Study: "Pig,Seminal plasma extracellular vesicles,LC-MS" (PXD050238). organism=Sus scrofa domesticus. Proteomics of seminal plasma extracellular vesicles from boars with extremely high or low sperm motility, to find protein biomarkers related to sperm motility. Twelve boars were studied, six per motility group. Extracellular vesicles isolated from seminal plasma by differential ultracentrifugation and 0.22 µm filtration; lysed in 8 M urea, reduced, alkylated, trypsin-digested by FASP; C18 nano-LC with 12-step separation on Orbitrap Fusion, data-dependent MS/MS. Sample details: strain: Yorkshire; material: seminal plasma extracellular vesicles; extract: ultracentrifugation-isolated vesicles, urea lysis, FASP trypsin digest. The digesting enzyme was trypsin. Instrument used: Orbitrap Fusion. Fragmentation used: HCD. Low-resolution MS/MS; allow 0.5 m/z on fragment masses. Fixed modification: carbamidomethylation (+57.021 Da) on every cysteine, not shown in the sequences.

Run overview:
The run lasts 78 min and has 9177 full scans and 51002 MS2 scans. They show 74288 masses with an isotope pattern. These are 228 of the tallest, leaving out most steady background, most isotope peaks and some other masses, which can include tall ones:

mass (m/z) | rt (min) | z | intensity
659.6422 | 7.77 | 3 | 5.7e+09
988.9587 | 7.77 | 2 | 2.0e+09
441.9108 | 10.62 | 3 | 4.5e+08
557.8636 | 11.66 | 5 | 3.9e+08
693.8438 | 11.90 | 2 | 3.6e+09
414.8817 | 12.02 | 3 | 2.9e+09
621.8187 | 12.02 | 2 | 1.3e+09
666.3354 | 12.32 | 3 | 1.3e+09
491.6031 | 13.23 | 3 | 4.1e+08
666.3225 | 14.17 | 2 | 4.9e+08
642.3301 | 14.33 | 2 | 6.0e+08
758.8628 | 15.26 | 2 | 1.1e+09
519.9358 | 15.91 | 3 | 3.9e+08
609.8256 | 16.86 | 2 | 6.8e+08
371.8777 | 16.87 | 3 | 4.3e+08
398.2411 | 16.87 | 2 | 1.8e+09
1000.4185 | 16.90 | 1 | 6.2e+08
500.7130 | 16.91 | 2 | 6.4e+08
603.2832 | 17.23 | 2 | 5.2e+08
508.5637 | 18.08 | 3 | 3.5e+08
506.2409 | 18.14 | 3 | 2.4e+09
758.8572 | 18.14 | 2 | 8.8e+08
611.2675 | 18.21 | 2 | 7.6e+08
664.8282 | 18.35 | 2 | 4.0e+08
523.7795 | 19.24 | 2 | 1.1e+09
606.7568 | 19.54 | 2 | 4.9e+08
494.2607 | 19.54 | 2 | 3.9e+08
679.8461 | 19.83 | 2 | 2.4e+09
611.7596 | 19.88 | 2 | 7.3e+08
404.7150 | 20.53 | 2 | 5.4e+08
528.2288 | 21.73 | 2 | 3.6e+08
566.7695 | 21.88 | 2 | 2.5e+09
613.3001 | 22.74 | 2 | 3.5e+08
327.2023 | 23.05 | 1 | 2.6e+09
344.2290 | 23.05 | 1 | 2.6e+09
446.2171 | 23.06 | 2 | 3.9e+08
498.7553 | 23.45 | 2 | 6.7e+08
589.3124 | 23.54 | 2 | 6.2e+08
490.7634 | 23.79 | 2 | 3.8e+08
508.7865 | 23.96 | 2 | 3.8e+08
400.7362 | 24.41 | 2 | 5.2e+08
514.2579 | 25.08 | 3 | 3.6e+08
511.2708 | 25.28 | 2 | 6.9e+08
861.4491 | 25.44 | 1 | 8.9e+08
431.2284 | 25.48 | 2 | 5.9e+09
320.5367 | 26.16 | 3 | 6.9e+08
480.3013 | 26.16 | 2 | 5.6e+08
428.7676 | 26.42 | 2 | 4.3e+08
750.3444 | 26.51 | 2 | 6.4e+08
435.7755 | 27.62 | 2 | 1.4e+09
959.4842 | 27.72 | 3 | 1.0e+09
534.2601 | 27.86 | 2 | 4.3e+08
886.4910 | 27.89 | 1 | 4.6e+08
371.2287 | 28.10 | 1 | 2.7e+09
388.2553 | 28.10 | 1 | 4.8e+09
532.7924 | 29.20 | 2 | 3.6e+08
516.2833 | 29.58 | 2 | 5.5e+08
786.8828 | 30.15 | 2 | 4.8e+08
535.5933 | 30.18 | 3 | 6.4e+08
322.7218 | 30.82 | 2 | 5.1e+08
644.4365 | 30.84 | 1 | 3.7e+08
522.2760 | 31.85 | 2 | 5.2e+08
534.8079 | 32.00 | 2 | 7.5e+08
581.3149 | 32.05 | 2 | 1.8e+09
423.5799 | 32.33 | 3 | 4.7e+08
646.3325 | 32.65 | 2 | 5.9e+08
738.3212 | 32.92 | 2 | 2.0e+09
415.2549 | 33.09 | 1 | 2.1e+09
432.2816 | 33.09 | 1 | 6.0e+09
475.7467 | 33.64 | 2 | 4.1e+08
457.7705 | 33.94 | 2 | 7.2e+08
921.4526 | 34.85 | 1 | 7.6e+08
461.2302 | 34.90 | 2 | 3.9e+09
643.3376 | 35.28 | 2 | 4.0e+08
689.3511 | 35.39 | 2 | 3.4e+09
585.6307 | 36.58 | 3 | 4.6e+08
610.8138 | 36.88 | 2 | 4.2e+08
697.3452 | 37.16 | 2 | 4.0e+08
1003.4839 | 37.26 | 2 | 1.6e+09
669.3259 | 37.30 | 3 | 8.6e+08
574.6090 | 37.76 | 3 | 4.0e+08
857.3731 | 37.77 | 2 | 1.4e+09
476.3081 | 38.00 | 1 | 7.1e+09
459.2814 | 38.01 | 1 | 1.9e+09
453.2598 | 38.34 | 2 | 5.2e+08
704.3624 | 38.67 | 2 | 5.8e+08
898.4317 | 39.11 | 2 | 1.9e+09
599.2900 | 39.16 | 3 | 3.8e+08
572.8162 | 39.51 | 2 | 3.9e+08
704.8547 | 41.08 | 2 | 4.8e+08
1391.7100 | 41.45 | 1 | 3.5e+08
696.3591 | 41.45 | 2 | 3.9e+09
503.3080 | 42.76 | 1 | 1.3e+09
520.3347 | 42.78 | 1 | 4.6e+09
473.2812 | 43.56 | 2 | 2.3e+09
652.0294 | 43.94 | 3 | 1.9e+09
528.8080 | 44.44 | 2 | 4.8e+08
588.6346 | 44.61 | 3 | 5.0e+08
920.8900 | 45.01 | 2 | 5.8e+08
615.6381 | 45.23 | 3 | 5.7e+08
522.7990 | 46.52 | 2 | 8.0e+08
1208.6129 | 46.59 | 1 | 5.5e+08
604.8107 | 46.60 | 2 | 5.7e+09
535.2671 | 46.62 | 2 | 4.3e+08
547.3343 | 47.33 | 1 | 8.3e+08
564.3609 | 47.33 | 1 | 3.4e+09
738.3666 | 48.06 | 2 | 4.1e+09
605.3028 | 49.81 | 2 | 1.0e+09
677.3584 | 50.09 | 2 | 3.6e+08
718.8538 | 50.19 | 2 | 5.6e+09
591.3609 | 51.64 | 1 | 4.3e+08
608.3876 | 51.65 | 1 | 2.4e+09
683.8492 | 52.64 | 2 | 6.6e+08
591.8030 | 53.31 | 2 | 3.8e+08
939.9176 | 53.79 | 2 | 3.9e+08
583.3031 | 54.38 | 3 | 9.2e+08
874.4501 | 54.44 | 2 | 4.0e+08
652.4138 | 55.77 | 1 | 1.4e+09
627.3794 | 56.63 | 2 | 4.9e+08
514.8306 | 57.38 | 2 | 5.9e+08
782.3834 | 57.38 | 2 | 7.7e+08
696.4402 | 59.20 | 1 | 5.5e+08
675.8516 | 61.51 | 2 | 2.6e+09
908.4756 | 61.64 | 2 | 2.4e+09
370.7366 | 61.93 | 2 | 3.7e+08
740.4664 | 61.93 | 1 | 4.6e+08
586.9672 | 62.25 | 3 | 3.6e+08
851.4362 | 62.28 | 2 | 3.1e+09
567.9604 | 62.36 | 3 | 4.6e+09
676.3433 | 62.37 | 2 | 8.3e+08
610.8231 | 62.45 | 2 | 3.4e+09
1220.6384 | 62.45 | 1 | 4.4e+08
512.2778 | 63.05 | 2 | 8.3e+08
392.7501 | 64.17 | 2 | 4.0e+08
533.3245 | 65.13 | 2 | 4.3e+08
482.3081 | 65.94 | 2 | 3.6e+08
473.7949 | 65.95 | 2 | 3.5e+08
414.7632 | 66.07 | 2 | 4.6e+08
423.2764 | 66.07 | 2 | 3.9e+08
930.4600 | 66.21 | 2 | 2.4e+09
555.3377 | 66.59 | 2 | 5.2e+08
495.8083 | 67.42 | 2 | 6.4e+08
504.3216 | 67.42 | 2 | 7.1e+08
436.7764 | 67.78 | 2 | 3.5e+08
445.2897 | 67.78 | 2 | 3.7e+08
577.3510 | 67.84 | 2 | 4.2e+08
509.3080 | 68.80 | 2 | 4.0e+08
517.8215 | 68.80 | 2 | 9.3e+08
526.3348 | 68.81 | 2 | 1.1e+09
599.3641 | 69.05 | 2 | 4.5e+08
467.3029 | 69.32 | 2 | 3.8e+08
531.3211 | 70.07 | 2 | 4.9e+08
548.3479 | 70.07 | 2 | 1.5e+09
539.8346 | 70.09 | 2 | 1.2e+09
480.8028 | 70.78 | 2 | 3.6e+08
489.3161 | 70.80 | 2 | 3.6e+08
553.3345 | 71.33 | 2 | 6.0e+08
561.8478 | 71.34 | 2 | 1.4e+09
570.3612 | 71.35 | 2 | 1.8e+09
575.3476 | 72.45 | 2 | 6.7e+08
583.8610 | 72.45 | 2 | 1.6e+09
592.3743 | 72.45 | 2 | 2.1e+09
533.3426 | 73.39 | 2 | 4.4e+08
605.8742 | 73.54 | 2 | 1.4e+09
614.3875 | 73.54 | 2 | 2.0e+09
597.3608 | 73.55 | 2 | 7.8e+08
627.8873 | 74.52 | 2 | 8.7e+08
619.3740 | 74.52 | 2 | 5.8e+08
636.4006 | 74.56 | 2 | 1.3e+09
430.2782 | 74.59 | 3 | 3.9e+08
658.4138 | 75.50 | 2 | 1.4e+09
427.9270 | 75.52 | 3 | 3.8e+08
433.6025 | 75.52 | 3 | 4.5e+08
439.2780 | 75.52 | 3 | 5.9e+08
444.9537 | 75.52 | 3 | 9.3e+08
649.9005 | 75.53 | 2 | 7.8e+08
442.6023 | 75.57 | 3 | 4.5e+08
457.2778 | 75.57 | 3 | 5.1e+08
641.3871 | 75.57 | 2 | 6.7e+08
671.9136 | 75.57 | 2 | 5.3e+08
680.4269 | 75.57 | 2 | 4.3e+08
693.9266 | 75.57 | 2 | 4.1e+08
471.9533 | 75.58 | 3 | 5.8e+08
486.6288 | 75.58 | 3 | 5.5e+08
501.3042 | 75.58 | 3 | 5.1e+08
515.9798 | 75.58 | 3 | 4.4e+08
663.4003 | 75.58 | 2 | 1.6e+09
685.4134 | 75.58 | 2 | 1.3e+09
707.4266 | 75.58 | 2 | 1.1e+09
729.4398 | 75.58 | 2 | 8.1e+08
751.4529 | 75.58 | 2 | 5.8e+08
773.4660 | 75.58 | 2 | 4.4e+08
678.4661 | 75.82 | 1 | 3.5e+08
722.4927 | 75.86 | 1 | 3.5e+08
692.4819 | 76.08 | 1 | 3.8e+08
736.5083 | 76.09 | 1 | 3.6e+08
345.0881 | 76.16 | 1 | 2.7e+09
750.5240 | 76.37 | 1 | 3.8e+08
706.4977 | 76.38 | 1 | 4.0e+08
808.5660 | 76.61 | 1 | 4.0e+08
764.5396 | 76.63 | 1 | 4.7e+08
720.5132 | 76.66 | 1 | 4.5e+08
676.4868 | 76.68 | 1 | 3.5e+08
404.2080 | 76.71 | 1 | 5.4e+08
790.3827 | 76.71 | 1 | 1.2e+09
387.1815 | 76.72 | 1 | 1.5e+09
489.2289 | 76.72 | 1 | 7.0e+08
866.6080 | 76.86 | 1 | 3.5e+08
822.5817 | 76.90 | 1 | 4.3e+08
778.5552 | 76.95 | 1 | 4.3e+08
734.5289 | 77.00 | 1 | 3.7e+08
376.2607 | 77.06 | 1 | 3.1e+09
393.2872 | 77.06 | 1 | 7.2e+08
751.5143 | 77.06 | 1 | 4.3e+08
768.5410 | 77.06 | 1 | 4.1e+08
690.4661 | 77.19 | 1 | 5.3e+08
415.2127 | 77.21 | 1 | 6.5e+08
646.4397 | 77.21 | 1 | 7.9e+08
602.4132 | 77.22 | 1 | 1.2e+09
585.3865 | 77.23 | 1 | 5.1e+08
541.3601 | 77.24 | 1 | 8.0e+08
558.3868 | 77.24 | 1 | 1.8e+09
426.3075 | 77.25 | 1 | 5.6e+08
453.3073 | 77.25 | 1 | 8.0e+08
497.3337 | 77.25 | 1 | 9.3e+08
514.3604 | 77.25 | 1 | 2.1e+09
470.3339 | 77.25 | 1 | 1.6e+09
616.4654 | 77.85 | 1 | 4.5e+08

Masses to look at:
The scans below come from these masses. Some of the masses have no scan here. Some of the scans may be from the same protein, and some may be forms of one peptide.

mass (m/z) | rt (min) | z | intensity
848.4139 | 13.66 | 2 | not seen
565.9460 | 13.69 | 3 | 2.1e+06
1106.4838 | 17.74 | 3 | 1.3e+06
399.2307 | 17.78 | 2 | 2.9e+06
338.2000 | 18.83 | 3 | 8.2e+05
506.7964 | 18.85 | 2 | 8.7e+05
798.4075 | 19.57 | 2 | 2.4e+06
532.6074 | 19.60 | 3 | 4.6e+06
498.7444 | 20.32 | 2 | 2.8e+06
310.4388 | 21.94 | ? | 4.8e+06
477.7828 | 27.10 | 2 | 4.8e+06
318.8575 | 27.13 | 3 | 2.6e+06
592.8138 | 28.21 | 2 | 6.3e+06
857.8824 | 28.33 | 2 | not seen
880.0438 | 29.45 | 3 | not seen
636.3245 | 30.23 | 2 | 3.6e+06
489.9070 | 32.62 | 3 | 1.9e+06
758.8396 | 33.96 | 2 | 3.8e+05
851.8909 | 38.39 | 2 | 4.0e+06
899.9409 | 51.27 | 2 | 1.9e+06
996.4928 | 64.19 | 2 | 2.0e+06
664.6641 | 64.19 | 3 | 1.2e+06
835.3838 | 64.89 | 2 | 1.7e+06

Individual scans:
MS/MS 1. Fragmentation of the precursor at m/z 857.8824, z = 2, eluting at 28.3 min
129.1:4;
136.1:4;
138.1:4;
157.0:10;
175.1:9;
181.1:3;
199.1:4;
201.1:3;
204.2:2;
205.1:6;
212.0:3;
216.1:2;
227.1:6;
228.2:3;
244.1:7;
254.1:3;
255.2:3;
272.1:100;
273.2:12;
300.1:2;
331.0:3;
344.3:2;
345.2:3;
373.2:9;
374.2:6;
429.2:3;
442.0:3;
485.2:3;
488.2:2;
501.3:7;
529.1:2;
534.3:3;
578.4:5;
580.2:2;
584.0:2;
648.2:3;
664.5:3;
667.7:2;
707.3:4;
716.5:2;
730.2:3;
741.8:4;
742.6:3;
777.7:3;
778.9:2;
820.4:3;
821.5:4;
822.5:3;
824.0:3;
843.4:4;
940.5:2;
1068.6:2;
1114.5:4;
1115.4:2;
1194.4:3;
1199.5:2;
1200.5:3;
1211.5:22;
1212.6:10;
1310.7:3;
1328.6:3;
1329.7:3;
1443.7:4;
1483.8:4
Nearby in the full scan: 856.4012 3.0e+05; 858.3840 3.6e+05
Leading candidate: TMPGGNDHEIFEDPR
Estimated probability: 50%
Assigned peaks: 157.0 = y1-18, 175.1 = y1, 205.1 = a2, 254.1 = y2-18, 255.2 = y2-17, 272.1 = y2, 1199.5 = b11, 1443.7 = b13

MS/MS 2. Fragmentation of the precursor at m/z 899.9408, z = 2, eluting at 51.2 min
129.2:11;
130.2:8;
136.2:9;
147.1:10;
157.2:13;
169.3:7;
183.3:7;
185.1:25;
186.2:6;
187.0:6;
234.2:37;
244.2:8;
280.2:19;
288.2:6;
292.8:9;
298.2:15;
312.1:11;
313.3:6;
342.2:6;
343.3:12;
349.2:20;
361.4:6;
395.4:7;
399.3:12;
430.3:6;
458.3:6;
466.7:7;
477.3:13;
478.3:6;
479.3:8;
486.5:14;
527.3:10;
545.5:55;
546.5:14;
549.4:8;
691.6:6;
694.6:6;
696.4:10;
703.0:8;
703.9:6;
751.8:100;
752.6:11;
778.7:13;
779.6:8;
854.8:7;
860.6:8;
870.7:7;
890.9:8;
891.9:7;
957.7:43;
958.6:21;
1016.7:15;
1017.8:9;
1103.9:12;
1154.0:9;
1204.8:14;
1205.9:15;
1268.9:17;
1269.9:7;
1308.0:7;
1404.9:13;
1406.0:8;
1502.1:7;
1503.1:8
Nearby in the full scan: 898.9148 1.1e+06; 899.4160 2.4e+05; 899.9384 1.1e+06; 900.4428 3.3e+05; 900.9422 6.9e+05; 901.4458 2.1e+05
Leading candidate: SPLPPGFSPVCDPVDSK
Estimated probability: 99%
Assigned peaks: 129.2 = y1-18, 147.1 = y1, 157.2 = a2, 185.1 = b2, 234.2 = y2, 280.2 = b3-18, 298.2 = b3, 349.2 = y3, 395.4 = b4, 430.3 = y4-18, 527.3 = y5-18, 545.5 = y5, 546.5 = y5+i, 549.4 = b6, 696.4 = b7, 703.0 = y13^2, 751.8 = y14^2, 890.9 = p-18^2, 1016.7 = y9, 1017.8 = y9+i, 1103.9 = y10, 1404.9 = y13, 1406.0 = y13+i

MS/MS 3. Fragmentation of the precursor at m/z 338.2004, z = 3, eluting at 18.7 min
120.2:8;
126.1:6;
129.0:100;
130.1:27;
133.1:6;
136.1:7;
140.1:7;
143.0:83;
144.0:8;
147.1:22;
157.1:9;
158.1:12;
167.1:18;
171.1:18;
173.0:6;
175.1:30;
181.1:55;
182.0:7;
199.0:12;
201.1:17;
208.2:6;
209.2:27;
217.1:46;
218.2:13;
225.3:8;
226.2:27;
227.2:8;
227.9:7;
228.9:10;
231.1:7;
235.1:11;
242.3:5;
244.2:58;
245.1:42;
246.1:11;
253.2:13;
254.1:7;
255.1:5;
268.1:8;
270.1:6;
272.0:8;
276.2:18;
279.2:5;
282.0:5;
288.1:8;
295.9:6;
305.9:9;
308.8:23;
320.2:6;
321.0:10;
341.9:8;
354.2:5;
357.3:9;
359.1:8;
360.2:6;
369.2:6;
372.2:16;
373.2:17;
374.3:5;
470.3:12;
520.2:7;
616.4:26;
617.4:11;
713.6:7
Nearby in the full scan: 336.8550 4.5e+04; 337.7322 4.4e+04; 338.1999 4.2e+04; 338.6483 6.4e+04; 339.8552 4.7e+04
Leading candidate: AVEPPFKPK
Estimated probability: 99%
Assigned peaks: 129.0 = y1-18, 143.0 = a2, 147.1 = y1, 171.1 = b2, 199.0 = b4^2, 226.2 = y2-18, 244.2 = y2, 308.8 = y5^2, 357.3 = y6^2, 372.2 = y3, 616.4 = y5, 617.4 = y5+i

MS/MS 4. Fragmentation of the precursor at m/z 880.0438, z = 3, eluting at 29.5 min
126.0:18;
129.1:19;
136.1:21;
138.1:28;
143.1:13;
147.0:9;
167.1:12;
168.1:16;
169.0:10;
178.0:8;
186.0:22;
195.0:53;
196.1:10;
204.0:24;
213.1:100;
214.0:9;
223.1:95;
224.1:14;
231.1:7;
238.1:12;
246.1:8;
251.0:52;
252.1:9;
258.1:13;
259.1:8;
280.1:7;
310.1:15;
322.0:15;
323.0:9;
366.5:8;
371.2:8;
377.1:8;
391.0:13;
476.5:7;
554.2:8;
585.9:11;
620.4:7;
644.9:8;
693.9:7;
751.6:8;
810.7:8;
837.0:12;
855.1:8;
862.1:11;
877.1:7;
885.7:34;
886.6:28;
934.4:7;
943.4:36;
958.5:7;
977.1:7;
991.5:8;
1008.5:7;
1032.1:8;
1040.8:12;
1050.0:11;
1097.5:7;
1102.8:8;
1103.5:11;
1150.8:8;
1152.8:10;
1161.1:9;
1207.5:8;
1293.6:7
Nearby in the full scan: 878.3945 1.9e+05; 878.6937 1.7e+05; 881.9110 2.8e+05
Leading candidate: no confident match

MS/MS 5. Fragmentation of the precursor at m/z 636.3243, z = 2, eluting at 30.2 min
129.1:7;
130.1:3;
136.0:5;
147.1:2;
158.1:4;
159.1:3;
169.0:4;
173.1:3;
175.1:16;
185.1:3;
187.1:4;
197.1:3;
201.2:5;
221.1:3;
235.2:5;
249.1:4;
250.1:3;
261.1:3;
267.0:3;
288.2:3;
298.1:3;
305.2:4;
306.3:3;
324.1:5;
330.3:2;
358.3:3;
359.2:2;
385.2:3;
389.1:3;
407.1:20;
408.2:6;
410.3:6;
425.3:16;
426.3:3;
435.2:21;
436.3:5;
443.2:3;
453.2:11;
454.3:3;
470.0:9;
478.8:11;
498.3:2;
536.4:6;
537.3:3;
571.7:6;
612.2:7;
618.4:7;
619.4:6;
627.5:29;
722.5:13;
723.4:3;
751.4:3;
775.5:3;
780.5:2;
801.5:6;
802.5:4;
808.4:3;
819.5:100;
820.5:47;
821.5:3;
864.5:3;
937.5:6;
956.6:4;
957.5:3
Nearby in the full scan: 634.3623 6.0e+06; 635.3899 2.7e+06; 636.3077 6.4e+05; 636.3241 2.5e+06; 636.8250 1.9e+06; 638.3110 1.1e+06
Leading candidate: EGEHPSVTLFR
Estimated probability: 99%
Assigned peaks: 158.1 = y1-17, 169.0 = b2-18, 175.1 = y1, 187.1 = b2, 288.2 = a3, 298.1 = b3-18, 305.2 = y2-17, 425.3 = a4, 435.2 = b4-18 or y3, 453.2 = b4, 454.3 = b4+i, 470.0 = y8-18^2, 478.8 = y8^2, 536.4 = y4, 618.4 = y5-17, 627.5 = p-18^2, 722.5 = y6, 723.4 = y6+i, 801.5 = y7-18, 819.5 = y7, 820.5 = y7+i, 956.6 = y8, 957.5 = y8+i

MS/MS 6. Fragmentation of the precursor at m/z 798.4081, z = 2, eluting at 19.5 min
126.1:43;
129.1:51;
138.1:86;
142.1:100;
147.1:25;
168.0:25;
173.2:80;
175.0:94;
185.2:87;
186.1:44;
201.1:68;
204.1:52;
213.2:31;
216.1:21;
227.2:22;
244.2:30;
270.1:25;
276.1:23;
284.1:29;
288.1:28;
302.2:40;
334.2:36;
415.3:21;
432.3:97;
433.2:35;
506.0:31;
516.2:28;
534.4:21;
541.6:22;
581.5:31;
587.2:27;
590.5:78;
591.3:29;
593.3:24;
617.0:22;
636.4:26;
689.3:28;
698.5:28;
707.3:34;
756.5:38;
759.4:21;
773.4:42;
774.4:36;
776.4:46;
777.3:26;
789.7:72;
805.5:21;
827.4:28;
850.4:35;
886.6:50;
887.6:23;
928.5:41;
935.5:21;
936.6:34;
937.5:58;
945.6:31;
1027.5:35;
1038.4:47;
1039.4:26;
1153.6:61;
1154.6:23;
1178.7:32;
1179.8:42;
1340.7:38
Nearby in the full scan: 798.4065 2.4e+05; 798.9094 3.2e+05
Leading candidate: TVSYTVTAPEDTRR
Estimated probability: 90%
Assigned peaks: 173.2 = a2, 175.0 = y1, 201.1 = b2, 270.1 = b3-18, 288.1 = b3, 415.3 = y3-17, 432.3 = y3, 433.2 = y3+i, 534.4 = b5-18, 698.5 = y12^2, 773.4 = y6, 789.7 = p-18^2, 805.5 = b8-18, 827.4 = y7-17, 945.6 = y8

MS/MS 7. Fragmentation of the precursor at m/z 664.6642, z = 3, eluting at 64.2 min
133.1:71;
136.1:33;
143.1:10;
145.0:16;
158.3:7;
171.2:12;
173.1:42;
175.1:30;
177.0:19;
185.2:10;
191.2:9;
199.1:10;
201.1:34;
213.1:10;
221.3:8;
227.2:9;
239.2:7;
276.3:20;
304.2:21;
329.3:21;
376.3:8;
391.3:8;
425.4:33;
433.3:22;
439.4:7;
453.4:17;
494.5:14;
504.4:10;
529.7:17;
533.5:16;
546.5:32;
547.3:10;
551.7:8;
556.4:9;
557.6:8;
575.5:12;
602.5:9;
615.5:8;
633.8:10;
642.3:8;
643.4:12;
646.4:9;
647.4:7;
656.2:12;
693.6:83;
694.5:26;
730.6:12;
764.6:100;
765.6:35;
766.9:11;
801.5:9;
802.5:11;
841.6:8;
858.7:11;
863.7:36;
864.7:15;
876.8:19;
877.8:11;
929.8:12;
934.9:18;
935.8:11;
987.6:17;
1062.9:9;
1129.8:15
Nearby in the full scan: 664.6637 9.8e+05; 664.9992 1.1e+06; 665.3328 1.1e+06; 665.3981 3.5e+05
Leading candidate: TVQPEPDYGAAVAFLEER
Estimated probability: 99%
Assigned peaks: 136.1 = Imm-Y, 158.3 = y1-17, 173.1 = a2, 175.1 = y1, 201.1 = b2, 304.2 = y2, 329.3 = b3, 433.3 = y3, 494.5 = b9^2 or y9-18^2, 546.5 = y4, 547.3 = y4+i, 693.6 = y5, 694.5 = y5+i, 764.6 = y6, 765.6 = y6+i, 863.7 = y7, 864.7 = y7+i, 934.9 = y8, 935.8 = y8+i, 987.6 = b9, 1062.9 = y10, 1129.8 = b11

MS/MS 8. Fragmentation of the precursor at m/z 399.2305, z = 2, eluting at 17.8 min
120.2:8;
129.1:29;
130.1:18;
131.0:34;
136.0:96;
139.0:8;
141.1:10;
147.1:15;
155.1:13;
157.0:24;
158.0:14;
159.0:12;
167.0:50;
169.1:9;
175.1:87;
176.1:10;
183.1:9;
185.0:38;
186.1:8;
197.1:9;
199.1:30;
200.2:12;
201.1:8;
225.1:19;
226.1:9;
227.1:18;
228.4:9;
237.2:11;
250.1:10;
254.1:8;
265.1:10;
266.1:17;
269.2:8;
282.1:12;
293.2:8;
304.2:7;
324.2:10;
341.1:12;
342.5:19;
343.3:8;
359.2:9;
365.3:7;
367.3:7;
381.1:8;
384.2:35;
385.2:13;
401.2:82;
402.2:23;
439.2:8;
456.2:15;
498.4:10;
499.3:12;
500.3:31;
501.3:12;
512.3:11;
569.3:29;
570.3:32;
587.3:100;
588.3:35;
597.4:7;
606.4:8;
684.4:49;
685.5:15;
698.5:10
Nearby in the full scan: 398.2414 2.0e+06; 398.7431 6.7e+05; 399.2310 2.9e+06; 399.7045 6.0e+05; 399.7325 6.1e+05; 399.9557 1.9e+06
Leading candidate: IPSVPER
Estimated probability: 90%
Assigned peaks: 175.1 = y1, 183.1 = a2, 304.2 = y2, 401.2 = y3, 402.2 = y3+i, 500.3 = y4, 501.3 = y4+i, 569.3 = y5-18, 587.3 = y5, 588.3 = y5+i, 684.4 = y6, 685.5 = y6+i

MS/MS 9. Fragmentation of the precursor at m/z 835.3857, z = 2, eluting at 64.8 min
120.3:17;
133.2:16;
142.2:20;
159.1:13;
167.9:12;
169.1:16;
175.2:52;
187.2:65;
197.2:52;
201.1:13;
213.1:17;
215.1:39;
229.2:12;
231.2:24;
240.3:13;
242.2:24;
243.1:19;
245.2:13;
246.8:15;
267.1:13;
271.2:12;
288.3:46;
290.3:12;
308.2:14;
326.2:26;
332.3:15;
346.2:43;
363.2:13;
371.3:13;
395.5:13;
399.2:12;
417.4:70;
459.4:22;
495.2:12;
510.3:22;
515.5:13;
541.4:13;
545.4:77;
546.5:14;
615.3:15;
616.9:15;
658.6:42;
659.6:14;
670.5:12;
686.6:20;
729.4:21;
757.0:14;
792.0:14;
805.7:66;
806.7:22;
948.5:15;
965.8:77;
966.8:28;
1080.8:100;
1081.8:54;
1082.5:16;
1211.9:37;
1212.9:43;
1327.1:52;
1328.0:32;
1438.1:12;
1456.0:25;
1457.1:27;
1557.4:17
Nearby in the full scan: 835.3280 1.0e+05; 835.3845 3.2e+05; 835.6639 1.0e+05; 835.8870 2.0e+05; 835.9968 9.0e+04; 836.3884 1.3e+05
Leading candidate: ITEDMDCFLQELR
Estimated probability: 99%
Assigned peaks: 120.3 = Imm-F, 175.2 = y1, 187.2 = a2, 197.2 = b2-18, 215.1 = b2, 288.3 = y2, 326.2 = b3-18, 417.4 = y3, 459.4 = b4, 545.4 = y4, 546.5 = y4+i, 658.6 = y5, 659.6 = y5+i, 805.7 = y6, 806.7 = y6+i, 965.8 = y7, 966.8 = y7+i, 1080.8 = y8, 1081.8 = y8+i, 1211.9 = y9, 1327.1 = y10, 1328.0 = y10+i, 1456.0 = y11, 1457.1 = y11+i

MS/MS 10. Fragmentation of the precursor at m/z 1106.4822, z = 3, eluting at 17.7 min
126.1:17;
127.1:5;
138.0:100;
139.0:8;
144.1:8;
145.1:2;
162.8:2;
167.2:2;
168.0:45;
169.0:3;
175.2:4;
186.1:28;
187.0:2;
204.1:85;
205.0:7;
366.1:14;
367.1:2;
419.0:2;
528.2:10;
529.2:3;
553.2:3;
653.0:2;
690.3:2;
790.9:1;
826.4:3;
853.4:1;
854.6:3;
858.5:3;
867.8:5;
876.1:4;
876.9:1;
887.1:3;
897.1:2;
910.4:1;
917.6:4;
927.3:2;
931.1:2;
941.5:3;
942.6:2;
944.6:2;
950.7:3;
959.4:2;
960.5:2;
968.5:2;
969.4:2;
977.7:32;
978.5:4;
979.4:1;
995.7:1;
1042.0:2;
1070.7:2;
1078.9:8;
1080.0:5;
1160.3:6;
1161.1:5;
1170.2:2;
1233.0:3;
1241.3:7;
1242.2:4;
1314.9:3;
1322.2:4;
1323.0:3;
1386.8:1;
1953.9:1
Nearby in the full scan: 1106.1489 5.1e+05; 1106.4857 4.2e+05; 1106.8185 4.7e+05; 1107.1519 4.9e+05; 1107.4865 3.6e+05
Leading candidate: no reliable match

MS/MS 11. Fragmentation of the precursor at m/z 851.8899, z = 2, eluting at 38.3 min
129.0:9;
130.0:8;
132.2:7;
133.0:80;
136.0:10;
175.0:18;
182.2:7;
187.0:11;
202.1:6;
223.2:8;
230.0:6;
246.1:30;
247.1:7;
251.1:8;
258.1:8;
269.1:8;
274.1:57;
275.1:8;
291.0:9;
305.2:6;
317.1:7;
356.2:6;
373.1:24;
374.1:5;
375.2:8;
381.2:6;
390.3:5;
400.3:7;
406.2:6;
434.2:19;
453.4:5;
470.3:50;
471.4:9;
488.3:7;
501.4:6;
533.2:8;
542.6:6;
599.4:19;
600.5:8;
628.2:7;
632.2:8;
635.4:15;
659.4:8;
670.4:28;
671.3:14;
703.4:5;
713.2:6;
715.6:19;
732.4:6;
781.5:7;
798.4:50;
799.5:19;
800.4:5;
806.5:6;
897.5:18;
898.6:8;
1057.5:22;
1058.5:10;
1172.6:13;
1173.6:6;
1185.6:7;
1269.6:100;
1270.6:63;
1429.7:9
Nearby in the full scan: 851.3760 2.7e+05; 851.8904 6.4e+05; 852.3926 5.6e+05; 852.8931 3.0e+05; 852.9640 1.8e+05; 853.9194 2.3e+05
Leading candidate: SWCPDCVQAEPVVR
Estimated probability: 99%
Assigned peaks: 175.0 = y1, 246.1 = a2, 274.1 = b2, 356.2 = y3-17, 373.1 = y3, 374.1 = y3+i, 406.2 = a3, 434.2 = b3, 453.4 = y4-17, 470.3 = y4, 471.4 = y4+i, 599.4 = y5, 600.5 = y5+i, 628.2 = b5-18, 635.4 = y11^2, 670.4 = y6, 671.3 = y6+i, 715.6 = y12^2, 781.5 = y7-17, 798.4 = y7, 799.5 = y7+i, 897.5 = y8, 898.6 = y8+i, 1057.5 = y9, 1058.5 = y9+i, 1172.6 = y10, 1173.6 = y10+i, 1269.6 = y11, 1270.6 = y11+i, 1429.7 = y12

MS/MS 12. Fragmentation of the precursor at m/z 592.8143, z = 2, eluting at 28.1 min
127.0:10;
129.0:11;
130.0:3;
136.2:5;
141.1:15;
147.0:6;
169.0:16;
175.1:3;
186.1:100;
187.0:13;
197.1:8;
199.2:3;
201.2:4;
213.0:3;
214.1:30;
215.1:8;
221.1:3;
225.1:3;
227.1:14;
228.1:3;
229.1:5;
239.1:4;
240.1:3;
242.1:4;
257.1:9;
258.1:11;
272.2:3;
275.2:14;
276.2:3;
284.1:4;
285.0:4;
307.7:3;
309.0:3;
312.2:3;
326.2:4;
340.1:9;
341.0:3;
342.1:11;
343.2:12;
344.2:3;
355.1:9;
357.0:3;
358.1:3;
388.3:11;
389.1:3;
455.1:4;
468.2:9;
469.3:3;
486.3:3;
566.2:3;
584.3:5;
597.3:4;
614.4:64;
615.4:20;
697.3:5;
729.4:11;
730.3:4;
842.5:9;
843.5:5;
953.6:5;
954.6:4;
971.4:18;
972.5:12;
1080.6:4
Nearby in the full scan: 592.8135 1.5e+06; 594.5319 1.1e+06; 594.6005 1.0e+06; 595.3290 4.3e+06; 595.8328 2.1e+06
Leading candidate: no reliable match

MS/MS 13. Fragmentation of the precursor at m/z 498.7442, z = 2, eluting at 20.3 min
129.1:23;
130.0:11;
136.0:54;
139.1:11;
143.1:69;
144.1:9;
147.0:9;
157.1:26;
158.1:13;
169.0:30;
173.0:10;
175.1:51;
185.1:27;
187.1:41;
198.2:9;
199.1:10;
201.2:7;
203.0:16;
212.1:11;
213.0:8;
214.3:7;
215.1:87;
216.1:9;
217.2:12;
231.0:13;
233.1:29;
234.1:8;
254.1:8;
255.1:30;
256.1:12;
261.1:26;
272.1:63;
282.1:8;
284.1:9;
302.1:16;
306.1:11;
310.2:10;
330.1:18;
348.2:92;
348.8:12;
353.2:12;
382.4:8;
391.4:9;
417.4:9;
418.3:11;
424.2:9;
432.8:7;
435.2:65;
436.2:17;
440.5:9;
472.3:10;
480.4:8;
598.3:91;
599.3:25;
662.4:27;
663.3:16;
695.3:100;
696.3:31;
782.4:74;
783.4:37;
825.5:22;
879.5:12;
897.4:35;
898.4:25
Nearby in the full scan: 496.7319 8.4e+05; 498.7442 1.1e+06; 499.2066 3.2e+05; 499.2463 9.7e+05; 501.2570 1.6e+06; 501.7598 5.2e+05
Leading candidate: VDSPYYPR
Estimated probability: 99%
Assigned peaks: 136.0 = Imm-Y, 157.1 = y1-18, 175.1 = y1, 187.1 = a2, 215.1 = b2, 254.1 = y2-18, 255.1 = y2-17, 272.1 = y2, 284.1 = b3-18, 302.1 = b3, 348.2 = y5^2, 435.2 = y3, 436.2 = y3+i, 598.3 = y4, 599.3 = y4+i, 695.3 = y5, 696.3 = y5+i, 782.4 = y6, 783.4 = y6+i, 897.4 = y7, 898.4 = y7+i

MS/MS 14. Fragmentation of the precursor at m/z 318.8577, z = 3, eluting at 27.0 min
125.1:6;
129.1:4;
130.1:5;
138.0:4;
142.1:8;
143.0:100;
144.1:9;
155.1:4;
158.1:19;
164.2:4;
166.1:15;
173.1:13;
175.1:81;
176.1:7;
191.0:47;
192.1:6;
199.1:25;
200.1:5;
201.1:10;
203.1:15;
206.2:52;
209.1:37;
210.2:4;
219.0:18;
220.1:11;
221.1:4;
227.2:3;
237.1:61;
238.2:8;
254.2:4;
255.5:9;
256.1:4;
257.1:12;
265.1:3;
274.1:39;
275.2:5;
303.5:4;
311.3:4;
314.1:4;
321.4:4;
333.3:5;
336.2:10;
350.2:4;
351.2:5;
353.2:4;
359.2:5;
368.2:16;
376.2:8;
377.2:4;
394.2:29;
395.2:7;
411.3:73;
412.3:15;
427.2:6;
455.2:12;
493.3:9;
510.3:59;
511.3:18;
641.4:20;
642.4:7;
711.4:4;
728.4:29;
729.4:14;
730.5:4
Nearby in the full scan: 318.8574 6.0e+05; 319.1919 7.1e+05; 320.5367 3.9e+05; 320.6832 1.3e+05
Leading candidate: LLSMVHVR
Estimated probability: 99%
Assigned peaks: 158.1 = y1-17, 175.1 = y1, 199.1 = a2, 206.2 = y3^2, 227.2 = b2, 257.1 = y2-17, 274.1 = y2, 314.1 = b3, 394.2 = y3-17, 395.2 = y3-17+i, 411.3 = y3, 412.3 = y3+i, 427.2 = b4-18, 493.3 = y4-17, 510.3 = y4, 511.3 = y4+i, 641.4 = y5, 642.4 = y5+i, 711.4 = y6-17, 728.4 = y6, 729.4 = y6+i

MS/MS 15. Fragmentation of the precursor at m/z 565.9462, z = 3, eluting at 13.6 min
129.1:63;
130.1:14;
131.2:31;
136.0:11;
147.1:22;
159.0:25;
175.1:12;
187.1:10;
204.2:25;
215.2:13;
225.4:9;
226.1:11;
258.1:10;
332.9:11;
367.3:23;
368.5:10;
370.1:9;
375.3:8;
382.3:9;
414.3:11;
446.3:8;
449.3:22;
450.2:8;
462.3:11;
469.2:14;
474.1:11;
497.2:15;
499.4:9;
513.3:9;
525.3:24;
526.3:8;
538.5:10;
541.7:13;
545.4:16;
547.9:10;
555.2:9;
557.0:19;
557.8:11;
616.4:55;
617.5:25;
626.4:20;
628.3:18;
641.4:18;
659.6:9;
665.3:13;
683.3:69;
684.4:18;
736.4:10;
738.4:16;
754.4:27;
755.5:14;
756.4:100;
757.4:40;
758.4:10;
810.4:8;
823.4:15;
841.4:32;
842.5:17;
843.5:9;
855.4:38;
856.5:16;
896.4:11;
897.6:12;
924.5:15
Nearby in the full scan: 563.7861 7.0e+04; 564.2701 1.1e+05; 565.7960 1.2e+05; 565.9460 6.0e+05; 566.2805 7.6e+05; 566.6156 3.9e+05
Leading candidate: KPGVSGDDVSAGTGTYGK
Estimated probability: 99%
Assigned peaks: 129.1 = y1-18, 136.0 = Imm-Y, 147.1 = y1, 187.1 = y2-17, 204.2 = y2, 226.1 = b2, 367.3 = y3, 382.3 = b4, 469.2 = b5, 525.3 = y5, 626.4 = y6, 641.4 = b7, 665.3 = b15^2 or y7-18, 683.3 = y7, 684.4 = y7+i, 754.4 = y8, 755.5 = y8+i, 756.4 = b8, 757.4 = b8+i, 841.4 = y9, 842.5 = y9+i, 855.4 = b9, 856.5 = b9+i, 924.5 = b10-18

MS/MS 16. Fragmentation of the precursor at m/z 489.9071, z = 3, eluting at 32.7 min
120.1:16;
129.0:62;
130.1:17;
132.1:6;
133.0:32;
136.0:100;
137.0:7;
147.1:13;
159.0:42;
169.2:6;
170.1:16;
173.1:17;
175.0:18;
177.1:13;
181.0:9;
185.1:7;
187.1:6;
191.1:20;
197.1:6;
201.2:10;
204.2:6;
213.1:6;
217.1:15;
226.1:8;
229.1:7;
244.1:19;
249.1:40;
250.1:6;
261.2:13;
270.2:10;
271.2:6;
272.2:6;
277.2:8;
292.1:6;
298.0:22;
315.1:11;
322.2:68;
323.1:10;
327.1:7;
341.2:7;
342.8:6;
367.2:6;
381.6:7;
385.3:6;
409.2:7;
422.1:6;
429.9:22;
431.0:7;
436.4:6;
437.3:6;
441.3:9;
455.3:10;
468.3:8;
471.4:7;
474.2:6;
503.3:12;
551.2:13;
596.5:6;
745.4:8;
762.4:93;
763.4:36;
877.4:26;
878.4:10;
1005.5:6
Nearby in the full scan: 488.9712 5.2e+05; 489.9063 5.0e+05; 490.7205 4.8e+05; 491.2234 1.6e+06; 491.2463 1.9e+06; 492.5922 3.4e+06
Leading candidate: LYWKDPNNDFR
Estimated probability: 99%
Assigned peaks: 120.1 = Imm-F, 136.0 = Imm-Y, 159.0 = Imm-W, 175.0 = y1, 249.1 = a2, 277.2 = b2, 322.2 = y2, 381.6 = y6^2, 503.3 = y8^2, 551.2 = y4, 596.5 = y9^2, 762.4 = y6, 763.4 = y6+i, 877.4 = y7, 878.4 = y7+i, 1005.5 = y8

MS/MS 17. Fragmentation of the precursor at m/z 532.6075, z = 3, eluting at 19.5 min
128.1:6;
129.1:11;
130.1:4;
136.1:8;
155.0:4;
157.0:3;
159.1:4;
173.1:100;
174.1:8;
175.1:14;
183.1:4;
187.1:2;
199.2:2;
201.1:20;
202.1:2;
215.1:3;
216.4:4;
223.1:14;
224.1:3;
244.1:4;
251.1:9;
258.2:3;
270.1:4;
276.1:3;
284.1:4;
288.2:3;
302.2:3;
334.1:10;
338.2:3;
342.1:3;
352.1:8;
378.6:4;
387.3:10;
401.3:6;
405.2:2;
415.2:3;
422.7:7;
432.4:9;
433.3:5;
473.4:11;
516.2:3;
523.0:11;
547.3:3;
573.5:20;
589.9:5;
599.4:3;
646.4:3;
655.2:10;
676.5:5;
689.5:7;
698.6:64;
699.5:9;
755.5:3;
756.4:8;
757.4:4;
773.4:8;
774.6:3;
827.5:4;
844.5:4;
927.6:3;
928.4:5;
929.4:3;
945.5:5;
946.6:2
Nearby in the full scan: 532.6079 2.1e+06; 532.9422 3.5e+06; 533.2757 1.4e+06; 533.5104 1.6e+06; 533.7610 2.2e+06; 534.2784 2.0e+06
The same neutral mass as scan 6, in a different charge state and at about the same time. The peaks in common include scan 6's b2, b3, y1, y3, y6, y8 and y12^2.
Leading candidate: TVSYTVTAPEDTRR
Estimated probability: 99%
Assigned peaks: 136.1 = Imm-Y, 173.1 = a2, 175.1 = y1, 183.1 = b2-18, 201.1 = b2, 288.2 = b3, 387.3 = y6^2, 422.7 = y7^2, 432.4 = y3, 473.4 = y8^2, 523.0 = y9^2, 547.3 = y4, 573.5 = y10^2, 655.2 = y11^2, 676.5 = y5, 698.6 = y12^2, 773.4 = y6, 774.6 = y6+i, 844.5 = y7, 945.5 = y8, 946.6 = y8+i

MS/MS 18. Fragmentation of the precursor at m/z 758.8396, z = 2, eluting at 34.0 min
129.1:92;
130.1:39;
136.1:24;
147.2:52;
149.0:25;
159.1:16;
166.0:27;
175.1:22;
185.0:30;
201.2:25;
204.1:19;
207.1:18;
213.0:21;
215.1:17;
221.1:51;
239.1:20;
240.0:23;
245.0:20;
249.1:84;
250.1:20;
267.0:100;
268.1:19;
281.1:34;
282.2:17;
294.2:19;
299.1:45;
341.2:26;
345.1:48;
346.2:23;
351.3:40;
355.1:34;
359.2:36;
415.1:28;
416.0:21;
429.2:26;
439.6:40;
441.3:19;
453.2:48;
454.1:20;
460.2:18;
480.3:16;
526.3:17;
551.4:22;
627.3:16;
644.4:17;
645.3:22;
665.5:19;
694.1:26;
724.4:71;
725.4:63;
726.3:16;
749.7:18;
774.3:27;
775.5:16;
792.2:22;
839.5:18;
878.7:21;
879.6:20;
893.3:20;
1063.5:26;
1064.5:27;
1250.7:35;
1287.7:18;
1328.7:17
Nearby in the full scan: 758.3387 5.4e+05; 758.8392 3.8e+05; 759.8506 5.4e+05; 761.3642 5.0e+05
Leading candidate: EHWSHDPFEGFK as its M+1 isotope
Estimated probability: 99%
Assigned peaks: 129.1 = y1-18, 147.2 = y1, 159.1 = Imm-W, 239.1 = a2, 249.1 = b2-18, 267.0 = b2, 294.2 = y2, 351.3 = y3, 453.2 = b3, 454.1 = b3+i, 480.3 = y4, 627.3 = y5, 694.1 = y11^2, 724.4 = y6, 749.7 = p-18^2, 774.3 = b6-18, 775.5 = b6-18+i, 839.5 = y7, 1063.5 = y9

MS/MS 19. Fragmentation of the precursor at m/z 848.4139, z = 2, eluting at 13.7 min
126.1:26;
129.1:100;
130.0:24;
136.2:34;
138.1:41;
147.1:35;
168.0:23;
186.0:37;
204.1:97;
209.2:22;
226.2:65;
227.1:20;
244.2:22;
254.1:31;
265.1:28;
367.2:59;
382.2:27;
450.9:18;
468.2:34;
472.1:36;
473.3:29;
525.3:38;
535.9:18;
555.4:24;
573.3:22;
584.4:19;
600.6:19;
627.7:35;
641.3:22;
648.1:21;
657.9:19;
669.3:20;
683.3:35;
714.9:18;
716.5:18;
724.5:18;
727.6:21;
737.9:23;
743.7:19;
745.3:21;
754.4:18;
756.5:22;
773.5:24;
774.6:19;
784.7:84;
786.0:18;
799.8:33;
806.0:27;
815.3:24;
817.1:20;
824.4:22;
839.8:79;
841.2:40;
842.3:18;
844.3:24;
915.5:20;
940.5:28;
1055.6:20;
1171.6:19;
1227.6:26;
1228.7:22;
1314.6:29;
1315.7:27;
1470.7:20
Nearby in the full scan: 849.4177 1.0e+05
The same neutral mass as scan 15, at another charge and at about the same time. Recurring here: scan 15's b8, y1, y2, y3, y5, y7, y8 and y9.
Leading candidate: KPGVSGDDVSAGTGTYGK
Estimated probability: 99%
Assigned peaks: 129.1 = y1-18, 136.2 = Imm-Y, 147.1 = y1, 204.1 = y2, 209.2 = b2-17, 226.2 = b2, 265.1 = b3-18, 367.2 = y3, 382.2 = b4, 468.2 = y4, 525.3 = y5, 535.9 = b12^2, 641.3 = b7, 657.9 = y14^2, 683.3 = y7, 754.4 = y8, 756.5 = b8, 784.7 = y17^2, 824.4 = y9-17, 839.8 = p-18^2, 841.2 = y9, 842.3 = y9+i, 940.5 = y10, 1055.6 = y11, 1171.6 = b13, 1227.6 = y13, 1228.7 = y13+i, 1314.6 = y14, 1315.7 = y14+i, 1470.7 = y16

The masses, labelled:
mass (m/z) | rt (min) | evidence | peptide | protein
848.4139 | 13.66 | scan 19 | KPGVSGDDVSAGTGTYGK | PRKCD
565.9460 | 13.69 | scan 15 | KPGVSGDDVSAGTGTYGK | PRKCD
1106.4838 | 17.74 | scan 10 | not assigned | -
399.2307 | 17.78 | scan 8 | IPSVPER | -
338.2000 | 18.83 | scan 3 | AVEPPFKPK | PRKCD
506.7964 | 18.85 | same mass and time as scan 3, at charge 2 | AVEPPFKPK | PRKCD
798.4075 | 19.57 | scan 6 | TVSYTVTAPEDTRR | PMM2
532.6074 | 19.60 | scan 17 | TVSYTVTAPEDTRR | PMM2
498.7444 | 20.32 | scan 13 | VDSPYYPR | PRKCD
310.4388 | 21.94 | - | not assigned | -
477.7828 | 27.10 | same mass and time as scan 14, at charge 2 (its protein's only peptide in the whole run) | LLSMVHVR | b(0,+)-type amino acid transporter 1 (A0A4X1U284) (rests on one peptide)
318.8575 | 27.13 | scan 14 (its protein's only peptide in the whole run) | LLSMVHVR | b(0,+)-type amino acid transporter 1 (A0A4X1U284) (rests on one peptide)
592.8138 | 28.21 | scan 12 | not assigned | -
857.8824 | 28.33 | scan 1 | TMPGGNDHEIFEDPR (uncertain) | PMM2, if the peptide is right
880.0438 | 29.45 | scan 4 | not assigned | -
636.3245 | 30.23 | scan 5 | EGEHPSVTLFR | ACY1
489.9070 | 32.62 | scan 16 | LYWKDPNNDFR | Thioredoxin domain-containing protein 17 (A0A8D1ET61)
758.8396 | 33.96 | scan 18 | EHWSHDPFEGFK as its M+1 isotope | ACY1
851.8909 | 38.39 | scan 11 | SWCPDCVQAEPVVR | Thioredoxin domain-containing protein 17 (A0A8D1ET61)
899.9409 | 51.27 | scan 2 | SPLPPGFSPVCDPVDSK | MVB12A
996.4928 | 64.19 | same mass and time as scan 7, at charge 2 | TVQPEPDYGAAVAFLEER | ACY1
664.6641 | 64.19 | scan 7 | TVQPEPDYGAAVAFLEER | ACY1
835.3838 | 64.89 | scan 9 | ITEDMDCFLQELR | PMM2

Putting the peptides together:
- Scans 3, 13, 15 and 19: 3 peptides of Protein kinase C delta type (PRKCD, A0A0B8RZ89). These scans cover residues 319-336, 562-569 and 615-623 of its 676 residues.
- Scans 5, 7 and 18: 3 peptides of Aminoacylase-1 (ACY1, P37111). These scans cover residues 7-17, 24-41 and 89-100 of its 407 residues.
- Scans 6, 9 and 17: 2 peptides of Phosphomannomutase (PMM2, A0A8D1RQ13). These scans cover residues 131-143 and 333-346 of its 353 residues. Scan 1 may belong here too.
- Scans 11 and 16: 2 peptides of Thioredoxin domain-containing protein 17 (A0A8D1ET61). These scans cover residues 194-207 and 228-238 of its 276 residues.